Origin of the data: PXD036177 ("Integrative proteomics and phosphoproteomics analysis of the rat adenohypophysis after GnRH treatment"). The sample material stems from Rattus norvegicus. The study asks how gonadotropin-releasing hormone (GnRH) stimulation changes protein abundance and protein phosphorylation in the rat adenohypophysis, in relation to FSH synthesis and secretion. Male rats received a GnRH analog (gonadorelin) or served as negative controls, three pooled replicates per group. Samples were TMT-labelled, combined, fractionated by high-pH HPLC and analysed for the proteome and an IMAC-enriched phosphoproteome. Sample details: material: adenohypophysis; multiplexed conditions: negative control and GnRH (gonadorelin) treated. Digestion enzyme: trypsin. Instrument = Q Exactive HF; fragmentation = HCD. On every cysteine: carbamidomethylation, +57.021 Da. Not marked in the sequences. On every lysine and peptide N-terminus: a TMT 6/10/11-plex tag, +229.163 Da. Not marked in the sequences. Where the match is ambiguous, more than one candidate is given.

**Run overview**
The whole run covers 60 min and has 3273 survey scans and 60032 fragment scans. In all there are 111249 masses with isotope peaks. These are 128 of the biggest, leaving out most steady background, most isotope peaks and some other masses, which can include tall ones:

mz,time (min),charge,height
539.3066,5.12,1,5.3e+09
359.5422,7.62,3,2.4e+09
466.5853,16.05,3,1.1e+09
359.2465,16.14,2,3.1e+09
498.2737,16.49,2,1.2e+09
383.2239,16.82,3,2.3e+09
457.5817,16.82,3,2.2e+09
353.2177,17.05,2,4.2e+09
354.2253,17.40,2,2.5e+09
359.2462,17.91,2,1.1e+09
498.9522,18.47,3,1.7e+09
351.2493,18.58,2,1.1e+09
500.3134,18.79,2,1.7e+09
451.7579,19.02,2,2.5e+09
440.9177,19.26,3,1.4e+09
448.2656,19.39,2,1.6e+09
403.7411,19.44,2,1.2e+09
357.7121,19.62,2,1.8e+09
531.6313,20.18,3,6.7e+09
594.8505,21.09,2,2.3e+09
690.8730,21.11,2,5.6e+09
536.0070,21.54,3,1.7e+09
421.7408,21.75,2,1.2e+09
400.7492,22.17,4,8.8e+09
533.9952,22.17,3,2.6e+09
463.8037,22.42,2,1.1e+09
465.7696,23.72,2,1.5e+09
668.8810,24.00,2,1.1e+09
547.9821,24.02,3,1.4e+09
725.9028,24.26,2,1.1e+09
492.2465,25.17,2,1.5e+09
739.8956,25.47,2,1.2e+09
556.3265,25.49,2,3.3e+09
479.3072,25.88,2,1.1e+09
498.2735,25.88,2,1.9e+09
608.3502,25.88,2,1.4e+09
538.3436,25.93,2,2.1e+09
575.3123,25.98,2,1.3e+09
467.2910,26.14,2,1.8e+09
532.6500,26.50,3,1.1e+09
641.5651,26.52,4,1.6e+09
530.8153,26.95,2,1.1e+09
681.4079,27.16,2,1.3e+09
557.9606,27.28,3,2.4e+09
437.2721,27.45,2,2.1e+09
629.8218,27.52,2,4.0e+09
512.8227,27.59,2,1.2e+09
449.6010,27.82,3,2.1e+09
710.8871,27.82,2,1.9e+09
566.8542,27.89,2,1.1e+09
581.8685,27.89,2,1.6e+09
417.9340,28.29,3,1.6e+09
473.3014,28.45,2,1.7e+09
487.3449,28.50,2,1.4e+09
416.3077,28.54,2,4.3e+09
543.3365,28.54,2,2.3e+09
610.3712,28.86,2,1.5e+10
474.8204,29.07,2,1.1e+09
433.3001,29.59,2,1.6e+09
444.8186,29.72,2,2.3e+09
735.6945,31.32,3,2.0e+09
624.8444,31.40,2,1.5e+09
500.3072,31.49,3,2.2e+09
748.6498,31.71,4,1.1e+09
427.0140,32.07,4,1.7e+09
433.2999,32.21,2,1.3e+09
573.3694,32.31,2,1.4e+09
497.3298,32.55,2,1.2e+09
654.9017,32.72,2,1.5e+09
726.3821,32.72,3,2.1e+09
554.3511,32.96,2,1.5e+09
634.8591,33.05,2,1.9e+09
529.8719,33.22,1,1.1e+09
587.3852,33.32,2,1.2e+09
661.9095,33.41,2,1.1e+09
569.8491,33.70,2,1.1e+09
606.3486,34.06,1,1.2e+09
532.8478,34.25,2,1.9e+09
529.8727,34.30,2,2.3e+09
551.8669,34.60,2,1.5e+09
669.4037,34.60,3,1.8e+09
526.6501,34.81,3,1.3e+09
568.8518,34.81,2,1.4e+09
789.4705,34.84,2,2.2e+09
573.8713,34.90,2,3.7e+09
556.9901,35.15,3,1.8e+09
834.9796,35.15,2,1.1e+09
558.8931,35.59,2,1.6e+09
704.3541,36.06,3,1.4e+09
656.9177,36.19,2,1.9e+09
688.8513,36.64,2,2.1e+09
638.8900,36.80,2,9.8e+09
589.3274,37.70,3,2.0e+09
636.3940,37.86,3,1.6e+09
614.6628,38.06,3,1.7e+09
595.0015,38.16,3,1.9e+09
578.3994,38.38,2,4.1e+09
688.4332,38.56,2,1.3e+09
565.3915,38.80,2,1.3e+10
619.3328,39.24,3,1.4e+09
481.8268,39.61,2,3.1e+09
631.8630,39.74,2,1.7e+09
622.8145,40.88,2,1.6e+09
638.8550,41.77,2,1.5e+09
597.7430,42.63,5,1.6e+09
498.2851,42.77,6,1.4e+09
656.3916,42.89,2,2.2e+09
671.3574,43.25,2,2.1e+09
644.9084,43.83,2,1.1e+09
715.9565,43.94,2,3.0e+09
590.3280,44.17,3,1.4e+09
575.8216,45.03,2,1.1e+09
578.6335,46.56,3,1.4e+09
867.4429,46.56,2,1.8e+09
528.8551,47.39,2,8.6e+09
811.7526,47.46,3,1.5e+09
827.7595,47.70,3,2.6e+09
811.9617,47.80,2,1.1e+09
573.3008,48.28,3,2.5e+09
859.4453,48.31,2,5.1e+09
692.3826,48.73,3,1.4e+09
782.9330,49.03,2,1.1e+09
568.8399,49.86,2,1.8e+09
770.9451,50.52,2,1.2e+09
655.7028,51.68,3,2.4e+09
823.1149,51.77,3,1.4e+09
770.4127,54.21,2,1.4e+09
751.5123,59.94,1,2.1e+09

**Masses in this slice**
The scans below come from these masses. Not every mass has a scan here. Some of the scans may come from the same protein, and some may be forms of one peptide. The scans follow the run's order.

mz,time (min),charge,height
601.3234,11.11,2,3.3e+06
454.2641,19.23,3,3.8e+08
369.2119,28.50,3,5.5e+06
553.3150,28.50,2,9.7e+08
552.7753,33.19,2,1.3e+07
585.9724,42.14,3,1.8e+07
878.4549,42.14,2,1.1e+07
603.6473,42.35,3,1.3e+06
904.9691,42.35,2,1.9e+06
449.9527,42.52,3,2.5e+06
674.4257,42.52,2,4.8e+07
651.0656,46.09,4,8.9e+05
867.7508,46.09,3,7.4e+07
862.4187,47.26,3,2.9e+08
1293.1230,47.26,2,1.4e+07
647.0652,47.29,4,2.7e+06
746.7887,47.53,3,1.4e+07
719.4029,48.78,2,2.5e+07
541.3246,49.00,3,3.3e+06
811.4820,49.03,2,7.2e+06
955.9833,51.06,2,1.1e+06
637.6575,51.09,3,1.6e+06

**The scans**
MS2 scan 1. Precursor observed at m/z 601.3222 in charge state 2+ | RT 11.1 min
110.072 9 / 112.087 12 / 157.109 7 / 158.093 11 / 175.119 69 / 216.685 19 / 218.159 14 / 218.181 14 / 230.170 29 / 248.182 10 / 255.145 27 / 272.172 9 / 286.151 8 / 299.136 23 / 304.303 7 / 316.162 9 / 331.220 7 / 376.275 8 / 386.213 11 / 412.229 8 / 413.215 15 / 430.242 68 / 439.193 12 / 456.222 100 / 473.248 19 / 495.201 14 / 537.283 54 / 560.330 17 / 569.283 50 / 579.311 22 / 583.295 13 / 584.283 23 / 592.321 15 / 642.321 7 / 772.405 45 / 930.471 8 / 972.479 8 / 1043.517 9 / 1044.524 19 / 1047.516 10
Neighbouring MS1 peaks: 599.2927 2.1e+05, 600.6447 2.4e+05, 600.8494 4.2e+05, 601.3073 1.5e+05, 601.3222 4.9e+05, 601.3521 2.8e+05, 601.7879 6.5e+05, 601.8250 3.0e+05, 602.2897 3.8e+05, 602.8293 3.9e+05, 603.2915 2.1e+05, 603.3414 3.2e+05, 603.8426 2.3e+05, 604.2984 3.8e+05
Best hit: TGATPN(+0.98)GTPR - near certain
Protein: Ras-related GTP-binding protein (Rragd, A0A9K3Y831)
Annotation: 175.119 -> y1; 272.172 -> y2; 430.242 -> y4; 642.321 -> y6; 331.220 -> b1; 560.330 -> b4; 772.405 -> b6; 930.471 -> b8; 157.109 -> y1-H2O; 158.093 -> y1-NH3; 255.145 -> y2-NH3; 412.229 -> y4-H2O; 413.215 -> y4-NH3; 592.321 -> precursor-H2O^2; 112.087 -> immonium R-NH3; 230.170 -> whole tag

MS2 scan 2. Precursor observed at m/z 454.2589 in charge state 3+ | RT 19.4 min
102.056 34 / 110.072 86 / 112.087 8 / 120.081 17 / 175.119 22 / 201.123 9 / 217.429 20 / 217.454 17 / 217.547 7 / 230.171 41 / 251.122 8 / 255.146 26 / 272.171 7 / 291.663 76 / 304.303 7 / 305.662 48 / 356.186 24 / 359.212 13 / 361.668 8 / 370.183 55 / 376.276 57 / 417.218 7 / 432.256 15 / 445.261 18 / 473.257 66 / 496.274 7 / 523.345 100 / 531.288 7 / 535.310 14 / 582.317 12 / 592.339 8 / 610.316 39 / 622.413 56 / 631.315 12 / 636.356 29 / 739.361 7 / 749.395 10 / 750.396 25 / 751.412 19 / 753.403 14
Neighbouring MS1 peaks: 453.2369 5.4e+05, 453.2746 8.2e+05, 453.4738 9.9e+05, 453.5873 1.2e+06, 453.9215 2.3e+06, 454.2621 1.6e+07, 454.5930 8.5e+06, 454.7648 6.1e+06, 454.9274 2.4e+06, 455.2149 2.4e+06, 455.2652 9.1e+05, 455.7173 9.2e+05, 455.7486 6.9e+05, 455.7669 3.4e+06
Best hit: ENHEVFK - near certain
Protein: Rho GTPase-activating protein 35 (Arhgap35, P81128)
Annotation: 376.276 -> y1; 523.345 -> y2; 622.413 -> y3; 359.212 -> b1; 473.257 -> b2; 610.316 -> b3; 305.662 -> b3^2; 739.361 -> b4; 370.183 -> b4^2; 361.668 -> b4-NH3^2; 445.261 -> a2; 582.317 -> a3; 102.056 -> immonium E; 110.072 -> immonium H; 120.081 -> immonium F; 230.171 -> whole tag

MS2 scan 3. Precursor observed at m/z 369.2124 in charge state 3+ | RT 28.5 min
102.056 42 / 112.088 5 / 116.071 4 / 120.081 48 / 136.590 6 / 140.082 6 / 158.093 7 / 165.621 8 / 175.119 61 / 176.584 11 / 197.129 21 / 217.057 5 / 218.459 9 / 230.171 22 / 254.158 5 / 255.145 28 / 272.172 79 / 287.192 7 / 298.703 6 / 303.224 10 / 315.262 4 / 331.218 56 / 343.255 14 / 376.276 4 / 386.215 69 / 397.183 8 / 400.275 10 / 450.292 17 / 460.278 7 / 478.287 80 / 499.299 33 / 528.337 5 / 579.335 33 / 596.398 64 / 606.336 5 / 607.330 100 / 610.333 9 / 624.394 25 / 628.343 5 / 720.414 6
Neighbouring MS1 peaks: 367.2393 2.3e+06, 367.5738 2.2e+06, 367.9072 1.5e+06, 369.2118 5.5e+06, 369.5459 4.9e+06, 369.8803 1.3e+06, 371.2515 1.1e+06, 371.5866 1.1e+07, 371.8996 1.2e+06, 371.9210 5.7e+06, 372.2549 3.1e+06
Best hit: TFEINPR - near certain
Protein: Endoplasmin (Hsp90b1, Q66HD0)
Annotation: 175.119 -> y1; 272.172 -> y2; 136.590 -> y2^2; 386.215 -> y3; 499.299 -> y4; 628.343 -> y5; 331.218 -> b1; 478.287 -> b2; 607.330 -> b3; 720.414 -> b4; 158.093 -> y1-NH3; 255.145 -> y2-NH3; 610.333 -> y5-H2O; 460.278 -> b2-H2O; 303.224 -> a1; 450.292 -> a2; 579.335 -> a3; 102.056 -> immonium E; 112.088 -> immonium R-NH3; 120.081 -> immonium F; 230.171 -> whole tag

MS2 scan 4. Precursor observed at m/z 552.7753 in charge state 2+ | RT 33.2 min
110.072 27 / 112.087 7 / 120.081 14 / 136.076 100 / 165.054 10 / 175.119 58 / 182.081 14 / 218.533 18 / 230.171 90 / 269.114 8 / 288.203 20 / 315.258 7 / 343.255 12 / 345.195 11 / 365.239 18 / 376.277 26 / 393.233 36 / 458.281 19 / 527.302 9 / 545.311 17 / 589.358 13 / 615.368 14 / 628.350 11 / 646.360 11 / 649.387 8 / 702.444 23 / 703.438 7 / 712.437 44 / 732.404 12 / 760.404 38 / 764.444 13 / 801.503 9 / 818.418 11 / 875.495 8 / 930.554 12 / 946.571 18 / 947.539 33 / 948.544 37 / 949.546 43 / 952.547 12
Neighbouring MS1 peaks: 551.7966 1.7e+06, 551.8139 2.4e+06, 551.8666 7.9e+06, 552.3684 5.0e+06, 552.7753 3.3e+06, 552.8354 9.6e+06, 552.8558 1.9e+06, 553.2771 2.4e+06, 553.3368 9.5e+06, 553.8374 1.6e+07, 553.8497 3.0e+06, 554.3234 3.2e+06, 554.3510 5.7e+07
Best hit: DISTNYY - near certain
Protein: Endoplasmin (Hsp90b1, Q66HD0)
Annotation: 182.081 -> y1; 345.195 -> b1; 458.281 -> b2; 545.311 -> b3; 646.360 -> b4; 760.404 -> b5; 527.302 -> b3-H2O; 628.350 -> b4-H2O; 732.404 -> a5; 136.076 -> immonium Y; 230.171 -> whole tag

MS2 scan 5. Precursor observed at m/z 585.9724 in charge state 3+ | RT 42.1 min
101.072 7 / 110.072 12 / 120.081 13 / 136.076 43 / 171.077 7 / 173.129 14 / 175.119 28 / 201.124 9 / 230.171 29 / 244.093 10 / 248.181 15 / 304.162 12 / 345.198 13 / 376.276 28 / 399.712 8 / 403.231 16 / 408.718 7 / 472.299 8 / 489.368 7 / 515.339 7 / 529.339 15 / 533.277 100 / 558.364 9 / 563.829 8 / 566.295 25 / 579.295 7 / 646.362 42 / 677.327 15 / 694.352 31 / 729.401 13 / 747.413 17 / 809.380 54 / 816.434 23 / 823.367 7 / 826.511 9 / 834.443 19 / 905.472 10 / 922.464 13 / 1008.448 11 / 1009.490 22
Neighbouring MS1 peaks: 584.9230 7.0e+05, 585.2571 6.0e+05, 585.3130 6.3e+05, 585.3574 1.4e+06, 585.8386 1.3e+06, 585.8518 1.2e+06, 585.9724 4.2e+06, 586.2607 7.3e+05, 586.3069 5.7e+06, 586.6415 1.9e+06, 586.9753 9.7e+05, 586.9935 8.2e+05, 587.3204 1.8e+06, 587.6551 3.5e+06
Best hit: STDITSLDQYVER - near certain
Protein: Endoplasmin (Hsp90b1, Q66HD0)
Annotation: 175.119 -> y1; 304.162 -> y2; 403.231 -> y3; 566.295 -> y4; 694.352 -> y5; 809.380 -> y6; 922.464 -> y7; 1009.490 -> y8; 533.277 -> b3; 646.362 -> b4; 747.413 -> b5; 834.443 -> b6; 677.327 -> y5-NH3; 729.401 -> b5-H2O; 816.434 -> b6-H2O; 173.129 -> internal SL-CO; 201.124 -> internal SL; 244.093 -> internal DQ; 101.072 -> immonium Q; 136.076 -> immonium Y; 230.171 -> whole tag

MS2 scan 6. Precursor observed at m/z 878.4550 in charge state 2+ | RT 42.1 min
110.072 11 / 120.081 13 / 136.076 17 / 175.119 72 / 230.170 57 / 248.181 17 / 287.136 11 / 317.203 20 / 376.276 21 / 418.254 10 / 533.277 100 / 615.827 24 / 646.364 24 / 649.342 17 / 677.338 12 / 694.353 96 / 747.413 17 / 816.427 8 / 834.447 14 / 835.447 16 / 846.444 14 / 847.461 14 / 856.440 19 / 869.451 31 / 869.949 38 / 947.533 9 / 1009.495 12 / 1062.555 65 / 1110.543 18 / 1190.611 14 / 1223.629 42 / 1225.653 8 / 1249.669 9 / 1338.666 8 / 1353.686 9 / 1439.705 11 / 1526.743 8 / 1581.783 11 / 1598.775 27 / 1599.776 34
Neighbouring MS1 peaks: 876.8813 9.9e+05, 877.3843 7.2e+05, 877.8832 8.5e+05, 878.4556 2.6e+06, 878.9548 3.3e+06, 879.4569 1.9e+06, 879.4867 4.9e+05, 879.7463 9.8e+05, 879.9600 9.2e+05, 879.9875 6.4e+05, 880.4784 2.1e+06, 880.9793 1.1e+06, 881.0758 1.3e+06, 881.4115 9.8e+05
Same neutral mass as scan 5, at another charge and at about the same time. The peaks in common include scan 5's b3, b4, b5, b6, y1, y5 and y8.
Best hit: STDITSLDQYVER - near certain
Protein: Endoplasmin (Hsp90b1, Q66HD0)
Annotation: 175.119 -> y1; 694.353 -> y5; 1009.495 -> y8; 1110.543 -> y9; 1223.629 -> y10; 1338.666 -> y11; 1439.705 -> y12; 317.203 -> b1; 418.254 -> b2; 533.277 -> b3; 646.364 -> b4; 747.413 -> b5; 834.447 -> b6; 947.533 -> b7; 1062.555 -> b8; 1190.611 -> b9; 1353.686 -> b10; 1581.783 -> b12; 287.136 -> y2-NH3; 816.427 -> b6-H2O; 869.451 -> precursor-H2O^2; 869.949 -> precursor-NH3^2; 136.076 -> immonium Y; 230.170 -> whole tag

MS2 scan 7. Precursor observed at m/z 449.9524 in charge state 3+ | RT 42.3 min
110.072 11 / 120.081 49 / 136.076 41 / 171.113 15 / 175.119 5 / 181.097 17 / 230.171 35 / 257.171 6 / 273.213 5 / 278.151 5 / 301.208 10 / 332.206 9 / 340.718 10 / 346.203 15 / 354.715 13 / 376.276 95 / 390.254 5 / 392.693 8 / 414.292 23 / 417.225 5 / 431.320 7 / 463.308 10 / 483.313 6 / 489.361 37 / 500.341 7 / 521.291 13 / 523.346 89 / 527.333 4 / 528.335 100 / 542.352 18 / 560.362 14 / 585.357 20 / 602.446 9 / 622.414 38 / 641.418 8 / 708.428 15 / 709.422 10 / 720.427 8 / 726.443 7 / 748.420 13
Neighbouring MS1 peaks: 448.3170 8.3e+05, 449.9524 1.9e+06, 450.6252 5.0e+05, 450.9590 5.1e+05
Best hit: ALNPTVFK - near certain
Protein: Plasma protease C1 inhibitor (Serping1, Q6P734)
Annotation: 376.276 -> y1; 523.346 -> y2; 622.414 -> y3; 301.208 -> b1; 414.292 -> b2; 528.335 -> b3; 726.443 -> b5; 708.428 -> b5-H2O; 273.213 -> a1; 500.341 -> a3; 120.081 -> immonium F; 230.171 -> whole tag

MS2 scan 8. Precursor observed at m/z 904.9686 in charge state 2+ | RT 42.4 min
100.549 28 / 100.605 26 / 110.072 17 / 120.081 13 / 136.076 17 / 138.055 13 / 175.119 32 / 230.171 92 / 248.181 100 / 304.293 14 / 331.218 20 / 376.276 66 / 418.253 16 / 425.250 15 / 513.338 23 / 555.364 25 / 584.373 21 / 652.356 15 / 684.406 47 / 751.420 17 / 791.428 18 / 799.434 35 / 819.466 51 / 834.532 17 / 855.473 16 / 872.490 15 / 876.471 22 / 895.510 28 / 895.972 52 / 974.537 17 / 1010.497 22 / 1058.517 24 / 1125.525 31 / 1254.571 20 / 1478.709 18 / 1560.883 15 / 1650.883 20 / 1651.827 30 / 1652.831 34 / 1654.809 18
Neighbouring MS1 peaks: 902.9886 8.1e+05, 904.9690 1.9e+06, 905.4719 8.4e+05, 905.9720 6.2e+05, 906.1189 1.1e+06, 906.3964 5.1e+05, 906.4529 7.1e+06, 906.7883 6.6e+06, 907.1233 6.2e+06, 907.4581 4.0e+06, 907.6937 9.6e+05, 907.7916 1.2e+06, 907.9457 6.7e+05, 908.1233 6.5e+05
Best hit: TSFSVGSDDELGPIR - near certain
Protein: Rho GTPase-activating protein 35 (Arhgap35, P81128)
Annotation: 175.119 -> y1; 555.364 -> y5; 684.406 -> y6; 799.434 -> y7; 1058.517 -> y10; 1478.709 -> y14; 331.218 -> b1; 418.253 -> b2; 652.356 -> b4; 751.420 -> b5; 1010.497 -> b8; 1125.525 -> b9; 1254.571 -> b10; 425.250 -> y4-NH3; 895.972 -> precursor-H2O^2; 120.081 -> immonium F; 230.171 -> whole tag

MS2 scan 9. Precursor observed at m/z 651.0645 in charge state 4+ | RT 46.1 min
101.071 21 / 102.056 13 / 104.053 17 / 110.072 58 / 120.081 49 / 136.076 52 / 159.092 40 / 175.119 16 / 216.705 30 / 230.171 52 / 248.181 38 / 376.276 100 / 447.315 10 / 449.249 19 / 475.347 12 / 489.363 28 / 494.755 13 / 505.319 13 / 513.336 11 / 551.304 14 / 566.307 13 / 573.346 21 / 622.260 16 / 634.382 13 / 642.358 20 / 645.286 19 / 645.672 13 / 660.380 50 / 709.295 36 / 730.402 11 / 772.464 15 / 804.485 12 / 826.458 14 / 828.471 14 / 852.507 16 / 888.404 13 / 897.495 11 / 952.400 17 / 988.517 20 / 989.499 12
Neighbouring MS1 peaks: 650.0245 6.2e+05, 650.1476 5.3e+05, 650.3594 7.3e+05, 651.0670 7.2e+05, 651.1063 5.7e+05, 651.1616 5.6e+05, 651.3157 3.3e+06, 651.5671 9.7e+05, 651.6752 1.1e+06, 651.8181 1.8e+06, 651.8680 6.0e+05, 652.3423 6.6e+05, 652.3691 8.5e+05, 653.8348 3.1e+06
Best hit: LTESPCALVASQYGWSGNM(+15.99)ER - very likely
Protein: Endoplasmin (Hsp90b1, Q66HD0)
Annotation: 175.119 -> y1; 622.260 -> y5; 709.295 -> y6; 952.400 -> y8; 573.346 -> b3; 660.380 -> b4; 888.404 -> y8-CH4SO; 101.071 -> immonium Q; 102.056 -> immonium E; 104.053 -> immonium M; 136.076 -> immonium Y; 159.092 -> immonium W; 230.171 -> whole tag

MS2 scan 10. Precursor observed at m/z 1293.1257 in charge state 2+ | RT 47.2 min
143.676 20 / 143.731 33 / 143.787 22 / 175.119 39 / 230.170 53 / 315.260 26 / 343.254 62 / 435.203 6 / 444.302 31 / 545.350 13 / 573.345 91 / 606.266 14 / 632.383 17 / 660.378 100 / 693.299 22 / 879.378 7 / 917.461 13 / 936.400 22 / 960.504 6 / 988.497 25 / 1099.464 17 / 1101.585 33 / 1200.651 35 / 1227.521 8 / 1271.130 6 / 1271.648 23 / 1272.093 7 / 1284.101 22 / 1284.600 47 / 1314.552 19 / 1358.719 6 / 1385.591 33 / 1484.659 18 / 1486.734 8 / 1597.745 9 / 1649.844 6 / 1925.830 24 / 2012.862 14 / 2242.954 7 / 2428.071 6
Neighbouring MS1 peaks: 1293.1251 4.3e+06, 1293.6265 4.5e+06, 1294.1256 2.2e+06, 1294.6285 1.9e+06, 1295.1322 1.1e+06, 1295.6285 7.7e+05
Compared with scan 9, this peptide measures about 15.99 Da lighter. Shared peaks include scan 9's b3, b4 and y1. Moved by the same mass: scan 9's y5 to 606.266, y6 to 693.299, y8 to 936.400.
Best hit: LTESPCALVASQYGWSGNMER - near certain
Protein: Endoplasmin (Hsp90b1, Q66HD0)
Annotation: 175.119 -> y1; 435.203 -> y3; 606.266 -> y5; 693.299 -> y6; 879.378 -> y7; 936.400 -> y8; 1099.464 -> y9; 1227.521 -> y10; 1314.552 -> y11; 1385.591 -> y12; 1484.659 -> y13; 1597.745 -> y14; 343.254 -> b1; 444.302 -> b2; 573.345 -> b3; 660.378 -> b4; 917.461 -> b6; 988.497 -> b7; 1101.585 -> b8; 1200.651 -> b9; 1358.719 -> b11; 1649.844 -> b13; 315.260 -> a1; 545.350 -> a3; 632.383 -> a4; 960.504 -> a7; 1284.600 -> precursor-NH3^2; 230.170 -> whole tag

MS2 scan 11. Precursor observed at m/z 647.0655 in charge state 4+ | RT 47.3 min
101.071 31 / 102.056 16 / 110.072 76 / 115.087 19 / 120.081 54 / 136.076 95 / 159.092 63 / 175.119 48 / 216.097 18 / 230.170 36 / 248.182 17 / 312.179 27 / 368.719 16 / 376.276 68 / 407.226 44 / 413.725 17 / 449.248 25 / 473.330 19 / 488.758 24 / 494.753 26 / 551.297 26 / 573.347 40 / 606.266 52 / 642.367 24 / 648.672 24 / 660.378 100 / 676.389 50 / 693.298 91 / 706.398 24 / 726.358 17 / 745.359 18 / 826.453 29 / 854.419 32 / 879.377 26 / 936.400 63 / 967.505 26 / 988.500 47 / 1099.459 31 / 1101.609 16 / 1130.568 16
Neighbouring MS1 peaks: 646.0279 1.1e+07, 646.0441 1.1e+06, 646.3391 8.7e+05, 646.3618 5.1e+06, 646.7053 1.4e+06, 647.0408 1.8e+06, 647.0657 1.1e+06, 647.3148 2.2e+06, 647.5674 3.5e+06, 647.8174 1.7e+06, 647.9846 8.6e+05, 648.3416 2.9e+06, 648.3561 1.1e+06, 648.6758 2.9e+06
The same neutral mass as scan 10, in a different charge state and at about the same time. The peaks in common include that scan's b4, b7, y1, y5, y6, y7, y8 and y9.
Best hit: LTESPCALVASQYGWSGNMER - very likely
Protein: Endoplasmin (Hsp90b1, Q66HD0)
Annotation: 175.119 -> y1; 606.266 -> y5; 693.298 -> y6; 879.377 -> y7; 936.400 -> y8; 1099.459 -> y9; 573.347 -> b3; 660.378 -> b4; 988.500 -> b7; 642.367 -> b4-H2O; 216.097 -> internal SQ; 101.071 -> immonium Q; 102.056 -> immonium E; 136.076 -> immonium Y; 159.092 -> immonium W; 230.170 -> whole tag

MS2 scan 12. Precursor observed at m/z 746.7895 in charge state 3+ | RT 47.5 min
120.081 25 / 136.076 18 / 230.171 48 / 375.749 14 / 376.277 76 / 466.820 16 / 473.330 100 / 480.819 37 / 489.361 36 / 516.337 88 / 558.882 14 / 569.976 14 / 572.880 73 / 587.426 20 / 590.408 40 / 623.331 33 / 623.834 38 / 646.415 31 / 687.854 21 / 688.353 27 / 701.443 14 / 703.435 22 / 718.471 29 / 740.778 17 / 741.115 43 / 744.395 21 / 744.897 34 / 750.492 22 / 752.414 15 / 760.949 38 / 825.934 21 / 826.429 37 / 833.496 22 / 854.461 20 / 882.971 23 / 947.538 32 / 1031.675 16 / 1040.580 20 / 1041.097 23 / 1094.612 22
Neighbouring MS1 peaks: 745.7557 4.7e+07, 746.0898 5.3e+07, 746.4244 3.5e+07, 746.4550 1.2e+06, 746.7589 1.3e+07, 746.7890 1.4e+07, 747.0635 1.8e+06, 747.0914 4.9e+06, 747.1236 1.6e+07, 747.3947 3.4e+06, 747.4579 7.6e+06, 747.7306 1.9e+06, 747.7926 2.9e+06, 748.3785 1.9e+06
Best hit: KYPLALFNDQTLK - near certain
Protein: Plasma protease C1 inhibitor (Serping1, Q6P734)
Annotation: 376.277 -> y1; 489.361 -> y2; 590.408 -> y3; 718.471 -> y4; 833.496 -> y5; 947.538 -> y6; 1094.612 -> y7; 587.426 -> b1; 750.492 -> b2; 375.749 -> b2^2; 480.819 -> b4^2; 1031.675 -> b5; 516.337 -> b5^2; 572.880 -> b6^2; 646.415 -> b7^2; 703.435 -> b8^2; 760.949 -> b9^2; 701.443 -> y4-NH3; 740.778 -> precursor-H2O^3; 741.115 -> precursor-NH3^3; 120.081 -> immonium F; 136.076 -> immonium Y; 230.171 -> whole tag

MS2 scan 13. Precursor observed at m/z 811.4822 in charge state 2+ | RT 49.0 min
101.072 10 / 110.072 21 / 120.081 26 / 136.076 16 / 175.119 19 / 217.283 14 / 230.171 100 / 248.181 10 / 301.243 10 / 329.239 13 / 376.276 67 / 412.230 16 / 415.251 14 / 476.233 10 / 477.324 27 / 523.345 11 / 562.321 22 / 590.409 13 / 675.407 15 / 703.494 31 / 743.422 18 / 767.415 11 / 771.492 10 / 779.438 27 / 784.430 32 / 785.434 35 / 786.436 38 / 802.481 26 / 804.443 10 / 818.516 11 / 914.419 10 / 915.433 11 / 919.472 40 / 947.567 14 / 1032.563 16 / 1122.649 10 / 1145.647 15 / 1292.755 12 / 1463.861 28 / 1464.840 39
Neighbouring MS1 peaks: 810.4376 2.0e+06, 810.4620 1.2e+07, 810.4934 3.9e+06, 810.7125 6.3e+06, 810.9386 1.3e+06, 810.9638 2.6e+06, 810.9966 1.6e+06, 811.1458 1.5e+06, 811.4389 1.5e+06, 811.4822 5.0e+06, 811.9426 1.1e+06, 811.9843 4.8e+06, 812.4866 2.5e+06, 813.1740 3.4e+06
Best hit: GQFIEDLITK - near certain
Protein: Thyroid hormone receptor interactor 4 (Trip4, A0ABK0LWZ7)
Annotation: 376.276 -> y1; 477.324 -> y2; 590.409 -> y3; 703.494 -> y4; 818.516 -> y5; 947.567 -> y6; 415.251 -> b2; 562.321 -> b3; 675.407 -> b4; 804.443 -> b5; 919.472 -> b6; 1032.563 -> b7; 1145.647 -> b8; 786.436 -> b5-H2O; 802.481 -> precursor-H2O^2; 101.072 -> immonium Q; 120.081 -> immonium F; 230.171 -> whole tag

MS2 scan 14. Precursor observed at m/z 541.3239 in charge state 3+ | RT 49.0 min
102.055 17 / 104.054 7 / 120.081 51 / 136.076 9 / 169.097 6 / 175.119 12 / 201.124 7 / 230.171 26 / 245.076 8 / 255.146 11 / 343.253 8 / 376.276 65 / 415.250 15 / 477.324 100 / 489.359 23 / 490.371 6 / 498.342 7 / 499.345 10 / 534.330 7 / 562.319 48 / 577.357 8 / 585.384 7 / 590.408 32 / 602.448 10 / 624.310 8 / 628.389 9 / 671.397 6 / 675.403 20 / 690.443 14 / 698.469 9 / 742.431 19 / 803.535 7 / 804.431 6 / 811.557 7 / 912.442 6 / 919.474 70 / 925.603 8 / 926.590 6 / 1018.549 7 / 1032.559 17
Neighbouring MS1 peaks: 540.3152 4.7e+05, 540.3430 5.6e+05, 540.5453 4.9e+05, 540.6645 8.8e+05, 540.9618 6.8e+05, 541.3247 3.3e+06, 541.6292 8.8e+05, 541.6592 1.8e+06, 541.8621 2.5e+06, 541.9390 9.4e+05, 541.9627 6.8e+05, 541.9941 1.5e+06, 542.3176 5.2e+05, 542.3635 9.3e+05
The same neutral mass as scan 13, in a different charge state and at about the same time. The peaks in common include that scan's b2, b3, b4, b6, b7, y1, y2 and y3.
Best hit: GQFIEDLITK - near certain
Protein: Thyroid hormone receptor interactor 4 (Trip4, A0ABK0LWZ7)
Annotation: 376.276 -> y1; 477.324 -> y2; 590.408 -> y3; 415.250 -> b2; 562.319 -> b3; 675.403 -> b4; 919.474 -> b6; 1032.559 -> b7; 245.076 -> internal ED; 102.055 -> immonium E; 120.081 -> immonium F; 230.171 -> whole tag

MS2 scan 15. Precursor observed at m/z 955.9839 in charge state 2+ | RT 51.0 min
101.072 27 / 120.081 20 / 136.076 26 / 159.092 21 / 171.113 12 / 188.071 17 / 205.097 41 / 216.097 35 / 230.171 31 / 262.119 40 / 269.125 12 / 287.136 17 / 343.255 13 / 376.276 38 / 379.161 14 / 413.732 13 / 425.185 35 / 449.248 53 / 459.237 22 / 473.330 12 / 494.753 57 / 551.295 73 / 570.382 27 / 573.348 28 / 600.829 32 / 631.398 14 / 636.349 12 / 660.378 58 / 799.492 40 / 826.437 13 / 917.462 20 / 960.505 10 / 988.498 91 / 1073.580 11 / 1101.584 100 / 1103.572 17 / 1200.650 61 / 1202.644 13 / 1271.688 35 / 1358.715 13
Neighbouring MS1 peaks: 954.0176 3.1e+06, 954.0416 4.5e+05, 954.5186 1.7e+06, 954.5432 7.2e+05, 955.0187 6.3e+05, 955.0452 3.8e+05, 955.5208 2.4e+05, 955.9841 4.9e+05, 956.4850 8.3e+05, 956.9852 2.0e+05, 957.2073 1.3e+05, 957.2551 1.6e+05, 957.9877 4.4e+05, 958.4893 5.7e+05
Compared with scan 11, the neutral mass is about 674.28 Da lighter. The peaks in common include that scan's b3, b4 and b7. Shifted by that mass: scan 11's y7 to 205.097 (y1 here), y8 to 262.119 (y2 here), y9 to 425.185 (y3 here).
Best hit: LTESPCALVASQYGW - near certain
Protein: Endoplasmin (Hsp90b1, Q66HD0)
Annotation: 205.097 -> y1; 262.119 -> y2; 425.185 -> y3; 343.255 -> b1; 573.348 -> b3; 660.378 -> b4; 917.462 -> b6; 988.498 -> b7; 1101.584 -> b8; 1200.650 -> b9; 1271.688 -> b10; 1358.715 -> b11; 960.505 -> a7; 171.113 -> internal VA; 216.097 -> internal SQ; 269.125 -> internal ASQ-H2O; 287.136 -> internal ASQ; 379.161 -> internal SQY; 101.072 -> immonium Q; 136.076 -> immonium Y; 159.092 -> immonium W; 230.171 -> whole tag

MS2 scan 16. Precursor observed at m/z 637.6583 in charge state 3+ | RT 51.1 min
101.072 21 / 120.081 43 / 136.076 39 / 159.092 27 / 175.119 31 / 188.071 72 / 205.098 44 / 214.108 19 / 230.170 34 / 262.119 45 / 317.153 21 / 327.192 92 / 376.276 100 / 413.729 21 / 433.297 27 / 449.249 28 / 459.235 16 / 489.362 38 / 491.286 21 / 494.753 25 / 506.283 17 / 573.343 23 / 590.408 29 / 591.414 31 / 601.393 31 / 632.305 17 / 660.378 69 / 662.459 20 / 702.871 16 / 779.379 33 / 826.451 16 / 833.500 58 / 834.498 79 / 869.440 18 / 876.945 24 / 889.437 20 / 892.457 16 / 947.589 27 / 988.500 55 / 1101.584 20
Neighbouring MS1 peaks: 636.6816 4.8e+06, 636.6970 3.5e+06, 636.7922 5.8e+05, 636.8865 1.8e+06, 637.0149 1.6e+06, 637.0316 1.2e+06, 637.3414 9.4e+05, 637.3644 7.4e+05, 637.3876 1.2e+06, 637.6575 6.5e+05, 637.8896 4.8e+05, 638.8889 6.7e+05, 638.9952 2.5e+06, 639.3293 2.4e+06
Same neutral mass as scan 15, at another charge and at about the same time. The peaks in common include scan 15's b3, b4, b7, b8, y1 and y2.
Best hit: LTESPCALVASQYGW - very likely
Protein: Endoplasmin (Hsp90b1, Q66HD0)
Annotation: 205.098 -> y1; 262.119 -> y2; 573.343 -> b3; 660.378 -> b4; 988.500 -> b7; 1101.584 -> b8; 101.072 -> immonium Q; 136.076 -> immonium Y; 159.092 -> immonium W; 230.170 -> whole tag

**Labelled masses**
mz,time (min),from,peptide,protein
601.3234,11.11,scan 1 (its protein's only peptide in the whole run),TGATPN(+0.98)GTPR,Rragd (rests on one peptide)
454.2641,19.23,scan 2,ENHEVFK,Arhgap35
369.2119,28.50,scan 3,TFEINPR,Hsp90b1
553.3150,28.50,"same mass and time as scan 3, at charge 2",TFEINPR,Hsp90b1
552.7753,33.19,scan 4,DISTNYY,Hsp90b1
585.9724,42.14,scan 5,STDITSLDQYVER,Hsp90b1
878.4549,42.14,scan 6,STDITSLDQYVER,Hsp90b1
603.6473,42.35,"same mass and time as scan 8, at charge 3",TSFSVGSDDELGPIR,Arhgap35
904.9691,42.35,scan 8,TSFSVGSDDELGPIR,Arhgap35
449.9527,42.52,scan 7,ALNPTVFK,Serping1
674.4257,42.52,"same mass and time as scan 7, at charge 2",ALNPTVFK,Serping1
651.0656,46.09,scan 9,LTESPCALVASQYGWSGNM(+15.99)ER,Hsp90b1
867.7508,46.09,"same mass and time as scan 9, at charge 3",LTESPCALVASQYGWSGNM(+15.99)ER,Hsp90b1
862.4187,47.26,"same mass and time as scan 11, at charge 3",LTESPCALVASQYGWSGNMER,Hsp90b1
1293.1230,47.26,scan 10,LTESPCALVASQYGWSGNMER,Hsp90b1
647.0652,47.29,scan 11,LTESPCALVASQYGWSGNMER,Hsp90b1
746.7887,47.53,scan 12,KYPLALFNDQTLK,Serping1
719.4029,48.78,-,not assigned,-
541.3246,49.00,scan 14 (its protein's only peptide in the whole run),GQFIEDLITK,Trip4 (rests on one peptide)
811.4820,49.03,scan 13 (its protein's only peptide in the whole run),GQFIEDLITK,Trip4 (rests on one peptide)
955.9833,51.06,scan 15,LTESPCALVASQYGW,Hsp90b1
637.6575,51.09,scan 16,LTESPCALVASQYGW,Hsp90b1

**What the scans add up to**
- Scans 2 and 8: 2 peptides of Rho GTPase-activating protein 35 (Arhgap35, P81128). These scans cover residues 1173-1187 and 1367-1373 of its 1499 residues.
- Scans 3, 4, 5, 6, 9, 10, 11, 15 and 16: 5 peptides of Endoplasmin (Hsp90b1, Q66HD0). These scans cover residues 518-530, 640-660, 672-678 and 684-690 of its 804 residues.
- Scans 7 and 12: 2 peptides of Plasma protease C1 inhibitor (Serping1, Q6P734). These scans cover residues 333-345 and 377-384 of its 504 residues.